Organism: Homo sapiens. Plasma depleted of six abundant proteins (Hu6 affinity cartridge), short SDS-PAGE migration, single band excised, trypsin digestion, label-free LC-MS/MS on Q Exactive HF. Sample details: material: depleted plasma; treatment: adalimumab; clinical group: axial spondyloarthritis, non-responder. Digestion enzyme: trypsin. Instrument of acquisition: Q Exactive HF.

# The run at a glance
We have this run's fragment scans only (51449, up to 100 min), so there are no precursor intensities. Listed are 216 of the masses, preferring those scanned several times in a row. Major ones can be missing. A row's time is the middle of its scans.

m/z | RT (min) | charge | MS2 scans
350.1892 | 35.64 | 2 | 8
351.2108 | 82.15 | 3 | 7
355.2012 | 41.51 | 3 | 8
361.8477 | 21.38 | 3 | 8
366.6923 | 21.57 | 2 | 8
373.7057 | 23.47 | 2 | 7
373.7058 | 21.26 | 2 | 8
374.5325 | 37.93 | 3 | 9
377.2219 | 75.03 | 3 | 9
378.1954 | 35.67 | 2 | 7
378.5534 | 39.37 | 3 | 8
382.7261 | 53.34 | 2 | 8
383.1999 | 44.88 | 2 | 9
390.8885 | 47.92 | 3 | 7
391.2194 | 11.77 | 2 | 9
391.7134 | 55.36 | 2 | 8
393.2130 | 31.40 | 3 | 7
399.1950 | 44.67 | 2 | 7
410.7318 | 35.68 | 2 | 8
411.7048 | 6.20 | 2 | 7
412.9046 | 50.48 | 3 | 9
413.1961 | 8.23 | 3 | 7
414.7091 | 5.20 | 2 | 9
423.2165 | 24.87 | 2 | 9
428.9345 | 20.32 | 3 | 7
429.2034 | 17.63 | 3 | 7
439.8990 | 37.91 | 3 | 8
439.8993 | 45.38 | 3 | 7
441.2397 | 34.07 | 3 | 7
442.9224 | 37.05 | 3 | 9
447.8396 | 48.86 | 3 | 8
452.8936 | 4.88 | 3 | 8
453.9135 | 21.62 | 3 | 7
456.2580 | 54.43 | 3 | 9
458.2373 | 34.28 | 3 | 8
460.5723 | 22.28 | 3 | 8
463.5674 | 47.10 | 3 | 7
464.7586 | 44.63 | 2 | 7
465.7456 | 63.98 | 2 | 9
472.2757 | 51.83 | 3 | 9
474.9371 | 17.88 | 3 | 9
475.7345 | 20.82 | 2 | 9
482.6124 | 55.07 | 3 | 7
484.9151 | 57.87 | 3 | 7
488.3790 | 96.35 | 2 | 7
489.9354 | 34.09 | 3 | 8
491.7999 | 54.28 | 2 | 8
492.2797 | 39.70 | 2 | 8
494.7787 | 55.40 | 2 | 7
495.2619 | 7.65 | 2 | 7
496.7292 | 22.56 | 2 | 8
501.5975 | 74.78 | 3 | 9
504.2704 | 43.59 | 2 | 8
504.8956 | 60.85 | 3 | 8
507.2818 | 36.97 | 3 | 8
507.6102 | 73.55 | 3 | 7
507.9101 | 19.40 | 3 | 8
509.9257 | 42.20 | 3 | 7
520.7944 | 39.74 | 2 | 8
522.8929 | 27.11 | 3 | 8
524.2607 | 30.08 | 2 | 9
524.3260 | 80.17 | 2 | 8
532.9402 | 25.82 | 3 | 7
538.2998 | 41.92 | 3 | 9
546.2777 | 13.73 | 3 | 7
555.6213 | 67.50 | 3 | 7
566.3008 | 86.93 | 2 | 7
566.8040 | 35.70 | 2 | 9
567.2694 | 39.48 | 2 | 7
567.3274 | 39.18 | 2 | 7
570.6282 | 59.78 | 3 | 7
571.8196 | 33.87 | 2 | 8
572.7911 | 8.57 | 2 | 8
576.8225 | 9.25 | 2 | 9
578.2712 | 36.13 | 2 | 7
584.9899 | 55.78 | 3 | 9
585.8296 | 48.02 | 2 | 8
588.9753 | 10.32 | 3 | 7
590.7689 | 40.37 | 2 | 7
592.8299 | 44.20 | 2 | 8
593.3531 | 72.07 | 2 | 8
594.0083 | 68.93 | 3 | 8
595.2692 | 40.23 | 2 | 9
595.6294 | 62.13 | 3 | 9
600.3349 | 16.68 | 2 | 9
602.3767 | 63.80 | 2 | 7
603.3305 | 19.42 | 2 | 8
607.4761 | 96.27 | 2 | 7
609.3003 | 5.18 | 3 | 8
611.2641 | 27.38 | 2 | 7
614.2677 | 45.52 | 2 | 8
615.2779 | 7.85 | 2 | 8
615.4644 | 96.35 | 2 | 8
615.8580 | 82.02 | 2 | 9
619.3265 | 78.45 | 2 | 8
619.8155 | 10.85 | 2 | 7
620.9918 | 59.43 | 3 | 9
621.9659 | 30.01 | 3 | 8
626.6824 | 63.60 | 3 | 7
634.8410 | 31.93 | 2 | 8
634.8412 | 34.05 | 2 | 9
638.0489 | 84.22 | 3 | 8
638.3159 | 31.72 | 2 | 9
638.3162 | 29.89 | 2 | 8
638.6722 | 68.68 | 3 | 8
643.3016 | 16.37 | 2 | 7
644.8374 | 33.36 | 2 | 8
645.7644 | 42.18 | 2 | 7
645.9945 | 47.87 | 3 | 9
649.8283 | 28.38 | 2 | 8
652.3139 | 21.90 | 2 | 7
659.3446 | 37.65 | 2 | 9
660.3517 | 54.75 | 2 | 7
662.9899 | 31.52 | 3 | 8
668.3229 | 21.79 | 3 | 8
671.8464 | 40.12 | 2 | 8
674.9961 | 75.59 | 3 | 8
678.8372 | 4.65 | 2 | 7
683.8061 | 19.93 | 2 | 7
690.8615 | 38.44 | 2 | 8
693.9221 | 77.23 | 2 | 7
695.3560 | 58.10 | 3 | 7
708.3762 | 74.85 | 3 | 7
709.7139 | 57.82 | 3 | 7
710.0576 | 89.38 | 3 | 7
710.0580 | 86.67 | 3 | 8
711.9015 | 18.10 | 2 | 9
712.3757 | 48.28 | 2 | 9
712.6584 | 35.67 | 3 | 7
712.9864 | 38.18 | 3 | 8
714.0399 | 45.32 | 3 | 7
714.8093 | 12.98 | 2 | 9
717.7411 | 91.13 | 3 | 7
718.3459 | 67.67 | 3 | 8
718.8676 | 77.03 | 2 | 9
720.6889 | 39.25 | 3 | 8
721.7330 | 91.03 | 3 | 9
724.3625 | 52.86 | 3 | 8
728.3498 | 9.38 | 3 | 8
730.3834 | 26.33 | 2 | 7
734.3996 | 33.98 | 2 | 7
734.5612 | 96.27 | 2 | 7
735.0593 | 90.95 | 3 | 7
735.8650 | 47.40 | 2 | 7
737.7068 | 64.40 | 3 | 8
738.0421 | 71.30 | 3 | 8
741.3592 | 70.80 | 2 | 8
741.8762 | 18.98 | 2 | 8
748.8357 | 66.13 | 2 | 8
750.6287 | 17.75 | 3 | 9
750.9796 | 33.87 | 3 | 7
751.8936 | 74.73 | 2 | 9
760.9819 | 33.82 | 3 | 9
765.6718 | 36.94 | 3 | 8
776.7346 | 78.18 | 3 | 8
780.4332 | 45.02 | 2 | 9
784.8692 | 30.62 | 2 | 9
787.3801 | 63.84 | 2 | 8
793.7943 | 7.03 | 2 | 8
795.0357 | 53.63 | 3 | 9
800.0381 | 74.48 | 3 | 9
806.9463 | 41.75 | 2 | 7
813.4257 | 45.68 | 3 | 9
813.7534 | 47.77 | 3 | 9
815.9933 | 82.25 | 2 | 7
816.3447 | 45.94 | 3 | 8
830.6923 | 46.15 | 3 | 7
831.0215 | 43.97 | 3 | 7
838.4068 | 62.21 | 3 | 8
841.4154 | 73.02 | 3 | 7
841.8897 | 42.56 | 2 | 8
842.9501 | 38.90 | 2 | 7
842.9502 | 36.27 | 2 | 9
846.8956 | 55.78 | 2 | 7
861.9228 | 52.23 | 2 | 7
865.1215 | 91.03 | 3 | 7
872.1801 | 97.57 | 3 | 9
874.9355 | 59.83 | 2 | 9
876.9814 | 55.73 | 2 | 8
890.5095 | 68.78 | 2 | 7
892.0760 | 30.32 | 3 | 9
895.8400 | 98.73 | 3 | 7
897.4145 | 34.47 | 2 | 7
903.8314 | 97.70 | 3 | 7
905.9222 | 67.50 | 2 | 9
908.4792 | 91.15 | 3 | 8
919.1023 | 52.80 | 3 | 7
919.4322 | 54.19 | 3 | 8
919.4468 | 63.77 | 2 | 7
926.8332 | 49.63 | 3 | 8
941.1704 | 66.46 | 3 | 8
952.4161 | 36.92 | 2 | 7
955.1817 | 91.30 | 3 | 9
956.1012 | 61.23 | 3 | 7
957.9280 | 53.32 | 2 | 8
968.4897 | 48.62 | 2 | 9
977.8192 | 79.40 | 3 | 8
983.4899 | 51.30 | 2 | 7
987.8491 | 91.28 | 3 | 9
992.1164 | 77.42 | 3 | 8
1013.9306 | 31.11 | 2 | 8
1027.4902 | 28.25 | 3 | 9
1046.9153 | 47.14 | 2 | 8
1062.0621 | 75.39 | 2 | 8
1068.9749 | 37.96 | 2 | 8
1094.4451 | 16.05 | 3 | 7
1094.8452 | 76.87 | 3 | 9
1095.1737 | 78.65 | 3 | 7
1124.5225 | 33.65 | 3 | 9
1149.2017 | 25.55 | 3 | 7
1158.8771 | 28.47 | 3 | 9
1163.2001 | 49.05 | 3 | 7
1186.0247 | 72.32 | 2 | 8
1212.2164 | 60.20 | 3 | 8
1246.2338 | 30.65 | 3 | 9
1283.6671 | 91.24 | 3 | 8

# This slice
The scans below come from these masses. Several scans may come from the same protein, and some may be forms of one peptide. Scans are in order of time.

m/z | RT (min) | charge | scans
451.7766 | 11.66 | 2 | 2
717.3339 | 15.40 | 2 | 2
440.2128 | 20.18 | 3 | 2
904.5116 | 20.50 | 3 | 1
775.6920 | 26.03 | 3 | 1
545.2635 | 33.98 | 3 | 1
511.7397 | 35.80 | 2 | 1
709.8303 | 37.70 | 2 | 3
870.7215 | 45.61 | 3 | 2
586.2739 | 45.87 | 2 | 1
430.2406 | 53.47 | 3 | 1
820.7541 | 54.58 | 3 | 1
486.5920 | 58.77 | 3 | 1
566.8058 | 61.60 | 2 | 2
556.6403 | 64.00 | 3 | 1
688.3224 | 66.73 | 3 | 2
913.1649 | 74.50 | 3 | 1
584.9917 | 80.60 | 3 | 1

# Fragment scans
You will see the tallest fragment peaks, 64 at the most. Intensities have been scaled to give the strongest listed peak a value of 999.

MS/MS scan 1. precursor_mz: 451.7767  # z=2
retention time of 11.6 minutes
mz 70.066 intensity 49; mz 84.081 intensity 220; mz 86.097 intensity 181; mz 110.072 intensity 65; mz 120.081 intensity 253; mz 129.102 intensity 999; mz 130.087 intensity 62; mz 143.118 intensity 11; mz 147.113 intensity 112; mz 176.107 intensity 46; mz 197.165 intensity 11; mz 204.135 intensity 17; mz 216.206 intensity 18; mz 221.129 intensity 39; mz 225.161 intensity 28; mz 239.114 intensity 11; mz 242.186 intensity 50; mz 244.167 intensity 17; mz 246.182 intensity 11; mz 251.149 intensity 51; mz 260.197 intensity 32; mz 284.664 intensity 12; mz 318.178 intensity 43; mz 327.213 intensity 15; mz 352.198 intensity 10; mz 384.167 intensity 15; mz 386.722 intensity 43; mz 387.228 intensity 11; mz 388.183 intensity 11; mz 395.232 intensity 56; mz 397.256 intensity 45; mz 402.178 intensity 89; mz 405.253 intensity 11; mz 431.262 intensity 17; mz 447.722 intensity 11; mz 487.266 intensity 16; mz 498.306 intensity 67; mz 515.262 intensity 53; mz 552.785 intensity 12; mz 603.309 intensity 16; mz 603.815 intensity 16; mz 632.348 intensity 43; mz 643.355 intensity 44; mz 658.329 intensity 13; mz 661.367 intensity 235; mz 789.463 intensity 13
Ranking:
#1 LKYTHLK	0.99
Peak identities:
147.113  y1
260.197  y2
397.256  y3
498.306  y4
661.367  y5
789.463  y6
395.232  y6^2+
242.186  b2
405.253  b3
643.355  b5
129.102  y1-H2O
130.087  y1-NH3
386.722  y6-NH3^2+
225.161  b2-NH3
352.198  int. THL
384.167  int. YTH-H2O
402.178  int. YTH
515.262  int. YTHL
84.081  imm K-NH3
86.097  imm L/I
110.072  imm H

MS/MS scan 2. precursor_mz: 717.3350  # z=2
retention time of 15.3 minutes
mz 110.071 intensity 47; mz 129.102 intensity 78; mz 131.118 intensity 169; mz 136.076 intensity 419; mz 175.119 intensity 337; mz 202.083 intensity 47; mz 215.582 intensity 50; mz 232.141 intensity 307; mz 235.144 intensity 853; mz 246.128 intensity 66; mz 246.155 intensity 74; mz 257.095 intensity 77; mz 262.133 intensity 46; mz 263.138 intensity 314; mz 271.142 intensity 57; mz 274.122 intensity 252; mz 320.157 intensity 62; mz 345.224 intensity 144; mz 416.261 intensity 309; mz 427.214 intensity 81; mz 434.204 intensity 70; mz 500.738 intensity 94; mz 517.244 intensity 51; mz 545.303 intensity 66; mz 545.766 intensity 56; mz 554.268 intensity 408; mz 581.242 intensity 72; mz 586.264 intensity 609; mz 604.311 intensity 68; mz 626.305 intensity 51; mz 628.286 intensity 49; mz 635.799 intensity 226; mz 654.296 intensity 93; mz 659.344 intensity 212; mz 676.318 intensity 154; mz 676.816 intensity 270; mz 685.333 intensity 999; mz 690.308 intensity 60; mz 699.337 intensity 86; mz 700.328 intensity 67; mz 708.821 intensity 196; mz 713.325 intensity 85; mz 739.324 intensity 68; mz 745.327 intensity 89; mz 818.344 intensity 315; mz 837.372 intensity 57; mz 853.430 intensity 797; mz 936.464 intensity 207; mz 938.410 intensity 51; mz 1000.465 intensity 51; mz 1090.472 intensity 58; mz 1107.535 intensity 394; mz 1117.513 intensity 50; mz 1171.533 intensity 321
Ranking:
#1 YVGNM[+15.9949]HGNEALGR	0.99
Peak identities:
175.119  y1
232.141  y2
345.224  y3
416.261  y4
545.303  y5
659.344  y6
853.430  y8
427.214  y8^2+
1000.465  y9
500.738  y9^2+
1171.533  y11
586.264  y11^2+
635.799  y12^2+
263.138  b2
320.157  b3
434.204  b4
581.242  b5
699.337  y7-NH3
936.464  y9-CH4SO
1107.535  y11-CH4SO
554.268  y11-CH4SO^2+
654.296  b6-CH4SO
235.144  a2
685.333  precursor-CH4SO^2+
708.821  precursor-NH3^2+
271.142  int. VGN
110.071  imm H
136.076  imm Y

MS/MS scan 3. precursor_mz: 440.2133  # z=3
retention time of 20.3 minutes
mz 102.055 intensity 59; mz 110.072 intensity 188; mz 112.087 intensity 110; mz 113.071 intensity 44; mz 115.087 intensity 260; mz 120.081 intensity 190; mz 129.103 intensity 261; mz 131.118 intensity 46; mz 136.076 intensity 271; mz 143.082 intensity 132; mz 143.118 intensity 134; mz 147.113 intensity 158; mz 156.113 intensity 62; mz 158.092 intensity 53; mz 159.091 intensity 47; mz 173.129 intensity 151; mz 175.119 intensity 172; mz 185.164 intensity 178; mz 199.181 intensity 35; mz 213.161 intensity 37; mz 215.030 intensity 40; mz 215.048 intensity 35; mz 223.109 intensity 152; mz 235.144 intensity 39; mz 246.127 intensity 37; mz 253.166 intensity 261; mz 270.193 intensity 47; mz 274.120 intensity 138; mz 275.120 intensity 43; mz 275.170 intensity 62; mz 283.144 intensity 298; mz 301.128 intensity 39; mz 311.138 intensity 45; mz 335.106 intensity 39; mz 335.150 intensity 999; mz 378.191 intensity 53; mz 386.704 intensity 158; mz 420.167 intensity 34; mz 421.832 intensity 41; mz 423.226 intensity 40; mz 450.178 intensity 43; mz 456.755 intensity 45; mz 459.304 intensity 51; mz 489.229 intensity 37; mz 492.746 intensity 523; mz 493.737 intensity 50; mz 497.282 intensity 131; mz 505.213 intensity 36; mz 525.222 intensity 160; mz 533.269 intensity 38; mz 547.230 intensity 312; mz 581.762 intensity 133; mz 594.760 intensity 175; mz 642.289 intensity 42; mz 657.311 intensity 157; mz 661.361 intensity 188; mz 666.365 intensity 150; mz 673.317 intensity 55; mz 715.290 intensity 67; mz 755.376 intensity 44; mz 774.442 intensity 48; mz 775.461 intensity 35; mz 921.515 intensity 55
Ranking:
#1 IRWC[+57.0215]RPDC[+57.0215]R	0.99
Peak identities:
175.119  y1
335.150  y2
450.178  y3
547.230  y4
274.120  y4^2+
525.222  y7^2+
270.193  b2
386.704  b5^2+
492.746  b7^2+
158.092  y1-NH3
594.760  y8-NH3^2+
253.166  b2-NH3
755.376  b5-NH3
378.191  b5-NH3^2+
112.087  imm R-NH3
159.091  imm W

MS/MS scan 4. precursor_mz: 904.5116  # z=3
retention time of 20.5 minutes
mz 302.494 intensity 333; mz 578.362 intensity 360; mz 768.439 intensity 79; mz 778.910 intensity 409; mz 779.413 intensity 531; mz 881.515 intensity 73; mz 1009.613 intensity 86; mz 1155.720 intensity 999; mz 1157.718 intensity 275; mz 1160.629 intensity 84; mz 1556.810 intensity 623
Ranking: no confident match

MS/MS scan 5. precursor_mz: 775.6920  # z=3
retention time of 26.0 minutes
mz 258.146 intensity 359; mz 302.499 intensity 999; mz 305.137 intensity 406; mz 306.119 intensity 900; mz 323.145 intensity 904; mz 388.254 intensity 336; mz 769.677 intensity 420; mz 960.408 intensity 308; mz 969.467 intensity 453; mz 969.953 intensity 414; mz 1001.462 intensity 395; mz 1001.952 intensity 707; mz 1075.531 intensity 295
Ranking:
#1 QGHPENRDM[+15.9949]PASEDLQDLQK via the M+1 peak	0.55
Peak identities:
388.254  y3
1075.531  y9
1001.462  y17^2+
323.145  b3
258.146  y2-NH3
969.467  y17-CH4SO^2+
305.137  b3-H2O
306.119  b3-NH3
960.408  b17-NH3^2+
769.677  precursor-NH3^3+

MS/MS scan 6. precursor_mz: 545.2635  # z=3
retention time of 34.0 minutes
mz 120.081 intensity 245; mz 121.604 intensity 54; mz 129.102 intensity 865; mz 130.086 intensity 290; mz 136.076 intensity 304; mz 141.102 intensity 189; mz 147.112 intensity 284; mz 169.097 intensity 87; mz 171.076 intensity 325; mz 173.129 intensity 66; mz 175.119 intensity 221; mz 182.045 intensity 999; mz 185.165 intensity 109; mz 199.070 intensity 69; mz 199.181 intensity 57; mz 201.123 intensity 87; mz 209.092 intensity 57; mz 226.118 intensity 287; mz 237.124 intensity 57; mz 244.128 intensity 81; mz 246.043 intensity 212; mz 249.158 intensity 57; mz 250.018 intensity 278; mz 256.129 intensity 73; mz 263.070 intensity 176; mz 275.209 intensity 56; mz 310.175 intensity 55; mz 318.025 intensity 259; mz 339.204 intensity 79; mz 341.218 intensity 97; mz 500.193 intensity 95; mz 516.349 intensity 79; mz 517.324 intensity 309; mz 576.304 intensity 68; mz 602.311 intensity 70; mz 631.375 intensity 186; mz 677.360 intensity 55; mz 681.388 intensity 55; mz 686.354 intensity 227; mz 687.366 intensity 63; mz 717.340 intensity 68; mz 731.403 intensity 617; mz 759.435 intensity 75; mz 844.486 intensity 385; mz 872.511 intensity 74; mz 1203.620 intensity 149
Ranking:
#1 DM[+15.9949]PASEDLQDLQKK	0.99
Peak identities:
147.112  y1
275.209  y2
516.349  y4
631.375  y5
759.435  y6
872.511  y7
1203.620  y10
602.311  y10^2+
686.354  y12^2+
263.070  b2
129.102  y1-H2O
130.086  y1-NH3
677.360  y12-H2O^2+
199.070  b2-CH4SO

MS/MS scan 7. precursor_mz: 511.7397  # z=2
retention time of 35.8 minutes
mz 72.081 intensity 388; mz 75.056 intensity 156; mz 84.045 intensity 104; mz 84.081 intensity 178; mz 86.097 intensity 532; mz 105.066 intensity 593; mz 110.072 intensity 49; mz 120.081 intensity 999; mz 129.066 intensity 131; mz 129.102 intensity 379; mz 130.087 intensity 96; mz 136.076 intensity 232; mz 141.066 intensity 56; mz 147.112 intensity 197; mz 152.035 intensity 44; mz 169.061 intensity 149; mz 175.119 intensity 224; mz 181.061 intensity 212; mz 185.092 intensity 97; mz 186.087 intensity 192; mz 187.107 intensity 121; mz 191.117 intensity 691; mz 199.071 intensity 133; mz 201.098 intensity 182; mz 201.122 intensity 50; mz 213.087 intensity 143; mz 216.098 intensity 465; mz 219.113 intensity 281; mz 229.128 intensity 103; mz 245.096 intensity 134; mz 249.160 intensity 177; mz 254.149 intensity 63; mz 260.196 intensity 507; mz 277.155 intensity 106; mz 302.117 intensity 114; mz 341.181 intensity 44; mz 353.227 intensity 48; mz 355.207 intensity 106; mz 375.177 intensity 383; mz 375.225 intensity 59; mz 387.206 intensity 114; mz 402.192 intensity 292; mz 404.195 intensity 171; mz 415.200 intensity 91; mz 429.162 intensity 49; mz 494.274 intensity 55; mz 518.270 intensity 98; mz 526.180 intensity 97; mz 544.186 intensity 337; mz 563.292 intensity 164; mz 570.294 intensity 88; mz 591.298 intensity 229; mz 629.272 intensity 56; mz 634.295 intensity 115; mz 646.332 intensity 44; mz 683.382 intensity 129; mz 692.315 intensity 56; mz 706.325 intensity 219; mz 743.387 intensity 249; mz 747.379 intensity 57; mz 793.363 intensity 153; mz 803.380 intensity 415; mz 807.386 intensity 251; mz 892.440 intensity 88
Ranking:
#1 SQPM[+15.9949]GLW[+31.9898]R	0.25
Peak identities:
175.119  y1
563.292  y4
807.386  y6
404.195  y6^2+
216.098  b2
375.177  y2-H2O
646.332  y5-CH4SO
743.387  y6-CH4SO
199.071  b2-NH3
84.045  imm Q-NH3
86.097  imm L/I

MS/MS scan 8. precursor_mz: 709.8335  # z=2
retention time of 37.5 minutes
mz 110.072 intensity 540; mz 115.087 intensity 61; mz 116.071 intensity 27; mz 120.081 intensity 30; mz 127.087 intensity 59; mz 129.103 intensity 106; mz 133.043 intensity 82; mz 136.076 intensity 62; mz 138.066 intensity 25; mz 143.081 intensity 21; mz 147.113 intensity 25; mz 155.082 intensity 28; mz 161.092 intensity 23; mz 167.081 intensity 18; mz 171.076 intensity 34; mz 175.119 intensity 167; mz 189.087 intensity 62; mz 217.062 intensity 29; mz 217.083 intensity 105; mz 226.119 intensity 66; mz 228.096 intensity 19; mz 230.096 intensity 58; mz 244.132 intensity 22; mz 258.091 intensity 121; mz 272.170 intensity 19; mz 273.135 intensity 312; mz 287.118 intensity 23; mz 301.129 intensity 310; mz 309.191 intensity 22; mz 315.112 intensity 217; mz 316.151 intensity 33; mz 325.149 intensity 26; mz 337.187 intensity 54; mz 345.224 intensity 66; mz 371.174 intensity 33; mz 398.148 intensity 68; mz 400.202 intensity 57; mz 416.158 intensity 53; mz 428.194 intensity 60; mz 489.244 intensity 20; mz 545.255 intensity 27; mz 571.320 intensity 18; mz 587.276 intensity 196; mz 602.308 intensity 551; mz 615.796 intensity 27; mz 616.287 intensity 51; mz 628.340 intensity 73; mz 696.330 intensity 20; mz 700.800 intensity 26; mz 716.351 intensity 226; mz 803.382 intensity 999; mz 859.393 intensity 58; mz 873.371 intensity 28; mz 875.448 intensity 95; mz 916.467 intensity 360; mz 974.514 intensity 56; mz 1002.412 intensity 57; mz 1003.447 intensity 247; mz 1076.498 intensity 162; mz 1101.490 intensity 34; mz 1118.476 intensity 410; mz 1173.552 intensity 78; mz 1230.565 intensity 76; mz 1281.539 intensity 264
Ranking:
#1 STGPC[+57.0215]ISNPC[+57.0215]GLR	0.90
Peak identities:
175.119  y1
345.224  y3
602.308  y5
716.351  y6
803.382  y7
916.467  y8
1076.498  y9
1173.552  y10
587.276  y10^2+
1230.565  y11
615.796  y11^2+
189.087  b2
171.076  b2-H2O
228.096  b3-H2O
325.149  b4-H2O
161.092  a2
127.087  int. GP-CO
155.082  int. GP
230.096  int. PC[+57.0215]-CO
258.091  int. PC[+57.0215]
315.112  int. GPC[+57.0215]
371.174  int. PC[+57.0215]I
416.158  int. TGPC[+57.0215]
428.194  int. GPC[+57.0215]I
133.043  imm C(cam)

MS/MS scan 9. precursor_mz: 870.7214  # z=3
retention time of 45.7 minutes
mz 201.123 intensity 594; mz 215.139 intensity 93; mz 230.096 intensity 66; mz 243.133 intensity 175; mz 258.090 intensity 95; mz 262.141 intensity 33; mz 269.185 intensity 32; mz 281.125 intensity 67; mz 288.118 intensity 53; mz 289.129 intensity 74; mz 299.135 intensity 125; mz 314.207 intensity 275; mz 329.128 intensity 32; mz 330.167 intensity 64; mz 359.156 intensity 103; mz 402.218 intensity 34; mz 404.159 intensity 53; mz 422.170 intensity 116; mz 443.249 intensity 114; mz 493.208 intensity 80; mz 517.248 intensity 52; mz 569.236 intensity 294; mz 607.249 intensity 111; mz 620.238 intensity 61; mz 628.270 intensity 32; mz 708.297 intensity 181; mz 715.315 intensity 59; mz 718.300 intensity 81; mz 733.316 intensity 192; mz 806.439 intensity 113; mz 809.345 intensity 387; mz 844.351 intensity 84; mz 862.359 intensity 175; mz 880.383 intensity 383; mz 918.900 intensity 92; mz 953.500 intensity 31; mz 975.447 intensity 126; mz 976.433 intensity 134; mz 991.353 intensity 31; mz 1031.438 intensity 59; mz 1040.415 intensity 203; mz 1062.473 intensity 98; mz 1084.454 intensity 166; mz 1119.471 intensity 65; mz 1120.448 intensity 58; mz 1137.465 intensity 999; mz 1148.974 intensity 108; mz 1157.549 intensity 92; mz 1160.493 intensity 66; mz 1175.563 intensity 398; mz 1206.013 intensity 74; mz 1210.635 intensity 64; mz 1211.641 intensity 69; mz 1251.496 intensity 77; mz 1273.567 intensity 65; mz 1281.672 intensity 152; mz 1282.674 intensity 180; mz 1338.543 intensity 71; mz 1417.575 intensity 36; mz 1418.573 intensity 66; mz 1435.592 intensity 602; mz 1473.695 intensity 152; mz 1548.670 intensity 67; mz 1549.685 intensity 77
Ranking:
#1 SLLESEDC[+57.0215]KLPSNPC[+57.0215]ATTNAC[+57.0215]DK	0.99
Peak identities:
262.141  y2
422.170  y3
493.208  y4
607.249  y5
708.297  y6
809.345  y7
880.383  y8
1040.415  y9
1137.465  y10
569.236  y10^2+
1338.543  y12
1435.592  y13
718.300  y13^2+
1548.670  y14
918.900  y16^2+
1084.454  y19^2+
1148.974  y20^2+
201.123  b2
314.207  b3
443.249  b4
1062.473  b9
1175.563  b10
1473.695  b13
404.159  y3-H2O
1120.448  y10-NH3
1417.575  y13-H2O
1418.573  y13-NH3
1157.549  b10-H2O
215.139  int. LE-CO
230.096  int. PC[+57.0215]-CO
243.133  int. LE
258.090  int. PC[+57.0215]
281.125  int. PSN-H2O
299.135  int. PSN
329.128  int. PC[+57.0215]A
330.167  int. LES
402.218  int. C[+57.0215]KL
1549.685  y14 13C

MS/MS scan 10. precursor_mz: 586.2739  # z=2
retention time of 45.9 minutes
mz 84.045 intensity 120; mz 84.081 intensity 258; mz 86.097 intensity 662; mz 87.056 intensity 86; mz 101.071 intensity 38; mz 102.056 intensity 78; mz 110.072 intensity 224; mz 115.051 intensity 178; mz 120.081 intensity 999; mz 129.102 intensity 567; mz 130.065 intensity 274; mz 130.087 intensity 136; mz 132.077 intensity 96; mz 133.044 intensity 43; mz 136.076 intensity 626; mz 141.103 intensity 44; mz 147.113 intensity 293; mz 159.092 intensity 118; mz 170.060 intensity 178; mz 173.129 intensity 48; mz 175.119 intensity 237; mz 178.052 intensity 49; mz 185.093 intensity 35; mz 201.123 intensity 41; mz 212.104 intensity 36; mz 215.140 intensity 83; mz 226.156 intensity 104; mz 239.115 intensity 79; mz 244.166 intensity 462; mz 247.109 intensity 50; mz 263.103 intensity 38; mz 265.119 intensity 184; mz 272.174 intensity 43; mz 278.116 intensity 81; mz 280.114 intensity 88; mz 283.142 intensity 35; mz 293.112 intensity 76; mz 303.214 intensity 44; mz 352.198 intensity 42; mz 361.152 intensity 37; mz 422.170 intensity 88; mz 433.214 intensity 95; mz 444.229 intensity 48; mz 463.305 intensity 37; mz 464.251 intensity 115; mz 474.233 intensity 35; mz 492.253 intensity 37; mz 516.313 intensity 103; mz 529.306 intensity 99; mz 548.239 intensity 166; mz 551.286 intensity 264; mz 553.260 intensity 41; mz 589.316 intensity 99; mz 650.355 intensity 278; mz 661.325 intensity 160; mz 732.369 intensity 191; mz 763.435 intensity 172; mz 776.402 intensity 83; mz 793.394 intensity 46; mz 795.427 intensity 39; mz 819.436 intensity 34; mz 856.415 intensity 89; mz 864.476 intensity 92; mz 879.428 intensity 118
Ranking:
#1 EYFAIDNSGR	0.99
Peak identities:
175.119  y1
433.214  y4
548.239  y5
661.325  y6
879.428  y8
293.112  b2
422.170  b3-H2O
102.056  a1
265.119  a2
84.045  imm E-H2O
86.097  imm L/I
87.056  imm N
120.081  imm F
136.076  imm Y

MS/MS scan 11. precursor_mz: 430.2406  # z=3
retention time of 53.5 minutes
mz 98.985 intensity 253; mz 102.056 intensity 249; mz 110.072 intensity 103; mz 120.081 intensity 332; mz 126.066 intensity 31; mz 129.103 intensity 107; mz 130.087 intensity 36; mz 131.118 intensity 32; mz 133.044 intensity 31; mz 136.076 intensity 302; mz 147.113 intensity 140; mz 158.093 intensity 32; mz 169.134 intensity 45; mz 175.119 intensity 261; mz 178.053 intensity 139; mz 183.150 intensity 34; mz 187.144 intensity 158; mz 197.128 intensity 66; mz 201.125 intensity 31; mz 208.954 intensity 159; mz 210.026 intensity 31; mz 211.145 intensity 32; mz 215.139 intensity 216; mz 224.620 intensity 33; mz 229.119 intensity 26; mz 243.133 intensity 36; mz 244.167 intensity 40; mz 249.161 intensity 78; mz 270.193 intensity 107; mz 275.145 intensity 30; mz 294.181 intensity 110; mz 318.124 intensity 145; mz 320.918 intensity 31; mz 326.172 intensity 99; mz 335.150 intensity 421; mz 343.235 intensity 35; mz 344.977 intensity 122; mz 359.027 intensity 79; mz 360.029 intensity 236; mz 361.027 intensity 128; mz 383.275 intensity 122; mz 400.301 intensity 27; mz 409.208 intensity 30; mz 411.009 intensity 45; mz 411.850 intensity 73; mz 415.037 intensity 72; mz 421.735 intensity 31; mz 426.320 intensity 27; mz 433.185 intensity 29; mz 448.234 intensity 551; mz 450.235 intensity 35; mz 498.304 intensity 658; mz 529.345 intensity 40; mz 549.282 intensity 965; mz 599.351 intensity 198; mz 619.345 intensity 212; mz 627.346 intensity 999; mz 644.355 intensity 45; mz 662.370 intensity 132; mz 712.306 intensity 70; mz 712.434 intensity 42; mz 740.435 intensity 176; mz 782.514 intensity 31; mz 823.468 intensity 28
Ranking:
#1 RILDELTLC[+57.0215]R	0.99
Peak identities:
175.119  y1
335.150  y2
448.234  y3
224.620  y3^2+
549.282  y4
275.145  y4^2+
662.370  y5
270.193  b2
383.275  b3
498.304  b4
627.346  b5
740.435  b6
158.093  y1-NH3
318.124  y2-NH3
644.355  y5-H2O
823.468  b7-H2O
599.351  a5
712.434  a6
187.144  int. LT-CO
197.128  int. LT-H2O
201.125  int. LD-CO
215.139  int. LT
229.119  int. LD
243.133  int. EL
102.056  imm E
133.044  imm C(cam)

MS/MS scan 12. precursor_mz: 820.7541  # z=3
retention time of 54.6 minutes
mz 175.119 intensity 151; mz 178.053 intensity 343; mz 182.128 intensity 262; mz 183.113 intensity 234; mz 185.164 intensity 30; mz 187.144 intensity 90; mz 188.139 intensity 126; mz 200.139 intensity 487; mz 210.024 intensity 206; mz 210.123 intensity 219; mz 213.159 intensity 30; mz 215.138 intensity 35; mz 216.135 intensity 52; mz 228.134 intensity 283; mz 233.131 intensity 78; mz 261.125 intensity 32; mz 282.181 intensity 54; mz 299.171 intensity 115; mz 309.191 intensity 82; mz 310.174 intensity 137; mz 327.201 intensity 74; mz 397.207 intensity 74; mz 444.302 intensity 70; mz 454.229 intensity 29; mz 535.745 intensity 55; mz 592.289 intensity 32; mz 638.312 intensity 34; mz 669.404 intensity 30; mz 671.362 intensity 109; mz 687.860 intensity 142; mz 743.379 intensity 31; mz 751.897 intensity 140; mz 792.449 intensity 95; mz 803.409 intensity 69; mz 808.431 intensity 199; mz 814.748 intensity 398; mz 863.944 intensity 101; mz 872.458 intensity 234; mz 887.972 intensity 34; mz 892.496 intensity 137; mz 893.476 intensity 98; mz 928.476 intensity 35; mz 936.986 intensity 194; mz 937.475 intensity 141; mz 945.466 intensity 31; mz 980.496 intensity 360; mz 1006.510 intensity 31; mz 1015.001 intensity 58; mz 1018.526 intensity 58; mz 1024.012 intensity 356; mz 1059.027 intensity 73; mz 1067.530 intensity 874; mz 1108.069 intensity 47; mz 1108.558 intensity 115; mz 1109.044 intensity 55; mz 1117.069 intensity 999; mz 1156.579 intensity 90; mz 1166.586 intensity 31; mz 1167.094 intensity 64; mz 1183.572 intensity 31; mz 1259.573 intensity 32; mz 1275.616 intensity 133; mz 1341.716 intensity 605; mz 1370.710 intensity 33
Ranking:
#1 QVVSSSEQLQSC[+57.0215]QAEIIELRR	0.99
Peak identities:
175.119  y1
444.302  y3
687.860  y11^2+
751.897  y12^2+
808.431  y13^2+
872.458  y14^2+
936.986  y15^2+
980.496  y16^2+
1024.012  y17^2+
1067.530  y18^2+
1117.069  y19^2+
1166.586  y20^2+
228.134  b2
327.201  b3
669.404  y5-NH3
743.379  y12-NH3^2+
863.944  y14-NH3^2+
928.476  y15-NH3^2+
1015.001  y17-H2O^2+
1059.027  y18-NH3^2+
1108.069  y19-H2O^2+
1108.558  y19-NH3^2+
210.123  b2-H2O
309.191  b3-H2O
310.174  b3-NH3
397.207  b4-NH3
200.139  a2
814.748  precursor-H2O^3+
1167.094  y20^2+ 13C

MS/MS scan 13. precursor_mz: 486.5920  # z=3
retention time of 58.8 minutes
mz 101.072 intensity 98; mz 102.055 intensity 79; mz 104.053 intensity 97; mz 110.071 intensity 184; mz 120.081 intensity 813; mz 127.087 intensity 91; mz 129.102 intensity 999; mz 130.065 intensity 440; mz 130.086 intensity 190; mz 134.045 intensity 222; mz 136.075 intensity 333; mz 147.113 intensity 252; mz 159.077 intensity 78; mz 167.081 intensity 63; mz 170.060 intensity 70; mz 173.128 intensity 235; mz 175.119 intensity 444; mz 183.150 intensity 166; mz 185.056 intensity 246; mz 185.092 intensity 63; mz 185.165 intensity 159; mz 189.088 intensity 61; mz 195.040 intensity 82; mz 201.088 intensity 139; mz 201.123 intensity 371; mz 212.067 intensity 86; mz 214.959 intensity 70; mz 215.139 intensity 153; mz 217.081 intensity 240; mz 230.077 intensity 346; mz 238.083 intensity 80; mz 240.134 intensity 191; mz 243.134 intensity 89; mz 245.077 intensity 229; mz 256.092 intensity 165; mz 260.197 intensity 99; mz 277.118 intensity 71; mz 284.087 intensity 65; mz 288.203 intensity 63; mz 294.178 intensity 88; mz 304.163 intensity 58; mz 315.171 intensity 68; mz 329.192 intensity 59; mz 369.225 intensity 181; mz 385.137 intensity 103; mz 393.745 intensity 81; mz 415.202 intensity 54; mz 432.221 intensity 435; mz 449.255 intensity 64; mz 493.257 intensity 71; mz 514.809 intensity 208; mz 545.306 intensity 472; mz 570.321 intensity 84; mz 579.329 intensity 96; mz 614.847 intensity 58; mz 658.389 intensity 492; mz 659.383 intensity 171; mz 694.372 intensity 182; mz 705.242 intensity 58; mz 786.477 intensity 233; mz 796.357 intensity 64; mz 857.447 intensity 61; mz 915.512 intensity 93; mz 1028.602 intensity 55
Ranking:
#1 DNAELEKLIQER	0.99
Peak identities:
175.119  y1
304.163  y2
432.221  y3
545.306  y4
658.389  y5
786.477  y6
393.745  y6^2+
915.512  y7
1028.602  y8
514.809  y8^2+
579.329  y9^2+
614.847  y10^2+
230.077  b2
449.255  y7-H2O^2+
570.321  y9-H2O^2+
212.067  b2-H2O
284.087  b3-NH3
101.072  imm Q
102.055  imm E

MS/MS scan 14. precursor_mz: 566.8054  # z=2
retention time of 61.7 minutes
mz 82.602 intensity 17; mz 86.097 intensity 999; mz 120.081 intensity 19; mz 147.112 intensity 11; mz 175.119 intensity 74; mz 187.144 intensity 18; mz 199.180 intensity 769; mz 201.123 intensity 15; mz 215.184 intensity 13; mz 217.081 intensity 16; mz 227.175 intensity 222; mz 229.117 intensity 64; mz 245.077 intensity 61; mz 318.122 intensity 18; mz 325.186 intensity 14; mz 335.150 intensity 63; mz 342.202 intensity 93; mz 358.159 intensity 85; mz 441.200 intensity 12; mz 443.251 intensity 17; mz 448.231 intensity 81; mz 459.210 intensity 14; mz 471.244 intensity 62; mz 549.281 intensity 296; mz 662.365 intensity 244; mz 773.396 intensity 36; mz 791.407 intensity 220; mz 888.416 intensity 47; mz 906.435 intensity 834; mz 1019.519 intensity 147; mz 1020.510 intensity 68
Against scan 11, this peptide measures about 156.10 Da lighter. Shared peaks include that scan's y1, y2, y3, y4 and y5. Moved by the same mass: scan 11's b3 to 227.175 (b2 here), b4 to 342.202 (b3 here), b5 to 471.244 (b4 here).
Ranking:
#1 ILDELTLC[+57.0215]R	0.99
Peak identities:
175.119  y1
335.150  y2
448.231  y3
549.281  y4
662.365  y5
791.407  y6
906.435  y7
1019.519  y8
227.175  b2
342.202  b3
471.244  b4
318.122  y2-NH3
773.396  y6-H2O
888.416  y7-H2O
199.180  a2
443.251  a4
201.123  int. LD-CO
217.081  int. DE-CO
229.117  int. LD
245.077  int. DE
358.159  int. LDE
459.210  int. DELT
86.097  imm L/I

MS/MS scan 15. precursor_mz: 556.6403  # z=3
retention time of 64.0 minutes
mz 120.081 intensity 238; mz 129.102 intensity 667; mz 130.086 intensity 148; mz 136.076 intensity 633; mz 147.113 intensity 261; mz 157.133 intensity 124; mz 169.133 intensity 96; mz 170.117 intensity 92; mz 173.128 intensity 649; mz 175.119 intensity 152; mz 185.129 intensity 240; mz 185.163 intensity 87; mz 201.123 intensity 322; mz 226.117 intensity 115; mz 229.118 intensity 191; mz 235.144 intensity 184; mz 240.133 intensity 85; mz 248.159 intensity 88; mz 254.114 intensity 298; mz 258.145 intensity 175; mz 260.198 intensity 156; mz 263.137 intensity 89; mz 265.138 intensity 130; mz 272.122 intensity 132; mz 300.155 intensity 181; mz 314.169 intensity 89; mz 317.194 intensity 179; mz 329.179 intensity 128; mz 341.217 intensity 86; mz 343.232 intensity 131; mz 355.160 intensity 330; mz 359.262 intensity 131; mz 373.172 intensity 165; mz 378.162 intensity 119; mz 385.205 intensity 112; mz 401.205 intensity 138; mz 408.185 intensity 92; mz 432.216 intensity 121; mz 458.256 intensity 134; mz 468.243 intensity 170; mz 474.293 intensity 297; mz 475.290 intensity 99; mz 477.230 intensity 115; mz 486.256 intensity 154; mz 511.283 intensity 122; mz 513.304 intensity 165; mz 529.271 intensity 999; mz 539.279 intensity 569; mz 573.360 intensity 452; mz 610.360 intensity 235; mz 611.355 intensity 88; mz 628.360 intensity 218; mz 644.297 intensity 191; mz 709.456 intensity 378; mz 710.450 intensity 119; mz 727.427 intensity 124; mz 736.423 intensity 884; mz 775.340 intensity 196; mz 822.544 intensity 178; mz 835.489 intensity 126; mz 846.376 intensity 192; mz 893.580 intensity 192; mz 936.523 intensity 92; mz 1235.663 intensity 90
Ranking:
#1 KPLIGTVLAMDPDAAR	0.90
Peak identities:
175.119  y1
317.194  y3
432.216  y4
529.271  y5
265.138  y5^2+
644.297  y6
775.340  y7
846.376  y8
709.456  b7
822.544  b8
893.580  b9
240.133  int. GTV-H2O
258.145  int. GTV
355.160  int. PDAA

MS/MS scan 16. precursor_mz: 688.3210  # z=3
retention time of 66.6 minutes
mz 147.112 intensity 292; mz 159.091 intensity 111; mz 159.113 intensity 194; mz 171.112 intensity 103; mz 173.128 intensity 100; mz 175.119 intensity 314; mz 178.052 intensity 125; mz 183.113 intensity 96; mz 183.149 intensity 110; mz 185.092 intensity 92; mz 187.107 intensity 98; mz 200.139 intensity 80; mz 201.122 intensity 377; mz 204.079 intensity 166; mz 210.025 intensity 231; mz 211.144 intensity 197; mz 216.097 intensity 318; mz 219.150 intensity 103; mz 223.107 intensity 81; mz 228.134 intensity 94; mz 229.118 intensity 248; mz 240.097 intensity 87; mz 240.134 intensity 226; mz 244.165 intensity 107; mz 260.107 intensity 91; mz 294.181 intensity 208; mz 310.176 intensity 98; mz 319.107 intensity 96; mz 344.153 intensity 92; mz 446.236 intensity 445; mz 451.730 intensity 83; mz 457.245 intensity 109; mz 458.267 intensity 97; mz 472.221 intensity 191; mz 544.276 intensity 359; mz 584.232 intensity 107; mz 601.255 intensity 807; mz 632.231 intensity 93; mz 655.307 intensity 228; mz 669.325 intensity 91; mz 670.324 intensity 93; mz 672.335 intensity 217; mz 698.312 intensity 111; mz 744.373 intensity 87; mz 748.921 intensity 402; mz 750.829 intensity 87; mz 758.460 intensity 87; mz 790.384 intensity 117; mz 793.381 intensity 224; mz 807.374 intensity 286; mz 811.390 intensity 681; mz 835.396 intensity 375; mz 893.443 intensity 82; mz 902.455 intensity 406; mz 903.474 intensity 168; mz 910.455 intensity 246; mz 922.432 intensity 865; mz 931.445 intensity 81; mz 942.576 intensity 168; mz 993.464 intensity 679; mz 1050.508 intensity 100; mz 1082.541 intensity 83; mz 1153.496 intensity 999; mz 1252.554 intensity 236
Ranking:
#1 SQQQEPLVC[+57.0215]ASYQSYFK	0.99
Peak identities:
147.112  y1
294.181  y2
457.245  y3
544.276  y4
672.335  y5
835.396  y6
922.432  y7
993.464  y8
1153.496  y9
1252.554  y10
216.097  b2
344.153  b3
472.221  b4
601.255  b5
698.312  b6
811.390  b7
910.455  b8
655.307  y5-NH3
584.232  b5-NH3
793.381  b7-H2O
893.443  b8-NH3
183.149  int. PL-CO
211.144  int. PL
260.107  int. VC[+57.0215]
319.107  int. C[+57.0215]AS

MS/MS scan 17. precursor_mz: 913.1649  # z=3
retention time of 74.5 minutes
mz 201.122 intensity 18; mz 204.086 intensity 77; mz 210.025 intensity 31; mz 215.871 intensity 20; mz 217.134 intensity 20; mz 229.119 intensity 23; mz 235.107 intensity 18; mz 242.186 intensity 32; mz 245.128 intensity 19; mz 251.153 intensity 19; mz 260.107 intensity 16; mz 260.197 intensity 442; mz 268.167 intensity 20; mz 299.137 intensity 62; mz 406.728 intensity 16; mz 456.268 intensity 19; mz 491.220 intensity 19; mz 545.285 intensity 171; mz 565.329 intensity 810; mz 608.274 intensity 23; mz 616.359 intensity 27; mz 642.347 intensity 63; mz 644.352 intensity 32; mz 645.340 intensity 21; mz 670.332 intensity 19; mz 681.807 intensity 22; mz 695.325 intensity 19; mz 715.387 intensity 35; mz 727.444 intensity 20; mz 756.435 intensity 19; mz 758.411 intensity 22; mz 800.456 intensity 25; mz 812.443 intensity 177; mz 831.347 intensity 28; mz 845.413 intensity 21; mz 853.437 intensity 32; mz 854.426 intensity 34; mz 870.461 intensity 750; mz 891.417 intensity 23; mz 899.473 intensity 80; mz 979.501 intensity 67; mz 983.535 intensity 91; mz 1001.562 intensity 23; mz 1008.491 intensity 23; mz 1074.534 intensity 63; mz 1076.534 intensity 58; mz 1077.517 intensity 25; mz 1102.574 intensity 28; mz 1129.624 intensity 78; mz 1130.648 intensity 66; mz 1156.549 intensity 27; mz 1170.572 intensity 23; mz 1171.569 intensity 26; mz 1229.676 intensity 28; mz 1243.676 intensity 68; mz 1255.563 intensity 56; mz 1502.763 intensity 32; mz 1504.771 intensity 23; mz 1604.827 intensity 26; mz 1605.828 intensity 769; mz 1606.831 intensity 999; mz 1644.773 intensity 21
Ranking: unassigned

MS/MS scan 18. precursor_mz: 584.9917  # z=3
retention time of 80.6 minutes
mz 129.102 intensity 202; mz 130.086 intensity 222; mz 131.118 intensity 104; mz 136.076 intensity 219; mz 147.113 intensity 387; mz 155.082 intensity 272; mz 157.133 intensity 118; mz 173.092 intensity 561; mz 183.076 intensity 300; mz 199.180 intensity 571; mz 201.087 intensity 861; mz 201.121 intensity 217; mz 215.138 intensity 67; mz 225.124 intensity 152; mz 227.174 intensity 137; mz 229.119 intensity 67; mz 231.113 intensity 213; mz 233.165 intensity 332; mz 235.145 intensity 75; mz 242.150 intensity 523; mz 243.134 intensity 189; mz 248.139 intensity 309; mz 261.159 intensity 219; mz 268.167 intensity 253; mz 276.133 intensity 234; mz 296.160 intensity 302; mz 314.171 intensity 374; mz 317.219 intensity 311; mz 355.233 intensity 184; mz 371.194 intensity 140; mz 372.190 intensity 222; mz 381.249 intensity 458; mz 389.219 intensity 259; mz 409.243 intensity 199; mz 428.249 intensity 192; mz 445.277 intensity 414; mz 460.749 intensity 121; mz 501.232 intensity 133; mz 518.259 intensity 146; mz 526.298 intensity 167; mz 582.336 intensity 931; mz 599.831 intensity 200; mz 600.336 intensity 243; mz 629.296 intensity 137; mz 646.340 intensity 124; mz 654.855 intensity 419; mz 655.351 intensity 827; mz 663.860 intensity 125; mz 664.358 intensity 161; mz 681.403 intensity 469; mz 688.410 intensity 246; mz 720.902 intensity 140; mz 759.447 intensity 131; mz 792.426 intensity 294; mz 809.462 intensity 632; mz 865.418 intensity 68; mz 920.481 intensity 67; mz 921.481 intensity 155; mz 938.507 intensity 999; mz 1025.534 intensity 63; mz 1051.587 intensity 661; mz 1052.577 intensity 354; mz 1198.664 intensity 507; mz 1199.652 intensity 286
Ranking:
#1 EALIQFLEQVHQGIK	0.99
Peak identities:
147.113  y1
317.219  y3
445.277  y4
582.336  y5
681.403  y6
809.462  y7
938.507  y8
1051.587  y9
526.298  y9^2+
1198.664  y10
599.831  y10^2+
663.860  y11^2+
201.087  b2
314.171  b3
654.855  b11^2+
129.102  y1-H2O
130.086  y1-NH3
428.249  y4-NH3
921.481  y8-NH3
460.749  y8-H2O^2+
655.351  y11-NH3^2+
183.076  b2-H2O
296.160  b3-H2O
409.243  b4-H2O
646.340  b11-NH3^2+
173.092  a2
199.180  int. LI-CO
215.138  int. LE-CO
225.124  int. LE-H2O
227.174  int. LI
233.165  int. FL-CO
242.150  int. IQ
243.134  int. LE
248.139  int. QF-CO
261.159  int. FL
276.133  int. QF
355.233  int. LIQ
371.194  int. LEQ
389.219  int. IQF
518.259  int. QFLE
600.336  y10^2+ 13C
664.358  y11^2+ 13C

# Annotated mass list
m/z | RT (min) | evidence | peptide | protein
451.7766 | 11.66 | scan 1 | LKYTHLK | SELENOP
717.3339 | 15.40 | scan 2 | YVGNM[+15.9949]HGNEALGR | CPN1
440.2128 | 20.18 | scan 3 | IRWC[+57.0215]RPDC[+57.0215]R | KRTAP1-1 (or a close relative), a contaminant
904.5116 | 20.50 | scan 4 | unlabelled | -
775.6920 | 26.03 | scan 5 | QGHPENRDM[+15.9949]PASEDLQDLQK via the M+1 peak (uncertain) | SELENOP, if the peptide is right
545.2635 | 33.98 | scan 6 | DM[+15.9949]PASEDLQDLQKK | SELENOP
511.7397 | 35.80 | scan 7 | SQPM[+15.9949]GLW[+31.9898]R (only a guess) | AZGP1, if the peptide is right
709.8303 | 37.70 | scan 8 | STGPC[+57.0215]ISNPC[+57.0215]GLR | KRT33A (or a close relative), a contaminant
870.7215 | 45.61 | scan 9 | SLLESEDC[+57.0215]KLPSNPC[+57.0215]ATTNAC[+57.0215]DK | KRT33A (or a close relative), a contaminant
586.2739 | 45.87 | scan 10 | EYFAIDNSGR | CDH5
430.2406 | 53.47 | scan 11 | RILDELTLC[+57.0215]R | KRT33A (or a close relative), a contaminant
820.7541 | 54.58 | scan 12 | QVVSSSEQLQSC[+57.0215]QAEIIELRR | KRT34 (or a close relative), a contaminant
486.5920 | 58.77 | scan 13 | DNAELEKLIQER | KRT34 (or a close relative), a contaminant
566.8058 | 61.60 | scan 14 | ILDELTLC[+57.0215]R | KRT33A (or a close relative), a contaminant
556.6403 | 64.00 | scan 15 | KPLIGTVLAMDPDAAR | CDH5
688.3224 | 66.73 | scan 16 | SQQQEPLVC[+57.0215]ASYQSYFK | KRT33A (or a close relative), a contaminant
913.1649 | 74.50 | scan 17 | unlabelled | -
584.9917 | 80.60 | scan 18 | EALIQFLEQVHQGIK | CPN1

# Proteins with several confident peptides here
- Scans 1 and 6: 2 peptides of Selenoprotein P (SELENOP, P49908). These scans cover residues 98-104 and 262-275 of its 381 residues. Scan 5 may belong here too.
- Scans 2 and 18: 2 peptides of Carboxypeptidase N catalytic chain (CPN1, P15169). These scans cover residues 81-93 and 329-343 of its 458 residues.
- Scans 8, 9, 11, 14 and 16: 5 peptides of Keratin, type I cuticular Ha3-I (KRT33A, O76009), a common contaminant. These scans cover residues 92-108, 164-173 and 358-393 of its 404 residues. 2 of the peptides could also come from a close relative.
- Scans 10 and 15: 2 peptides of Cadherin-5 (CDH5, P33151). These scans cover residues 198-207 and 387-402 of its 784 residues.
- Scans 12 and 13: 2 peptides of Keratin, type I cuticular Ha4 (KRT34, O76011), a common contaminant. These scans cover residues 80-91 and 257-277 of its 394 residues. 1 of the peptides could also come from a close relative.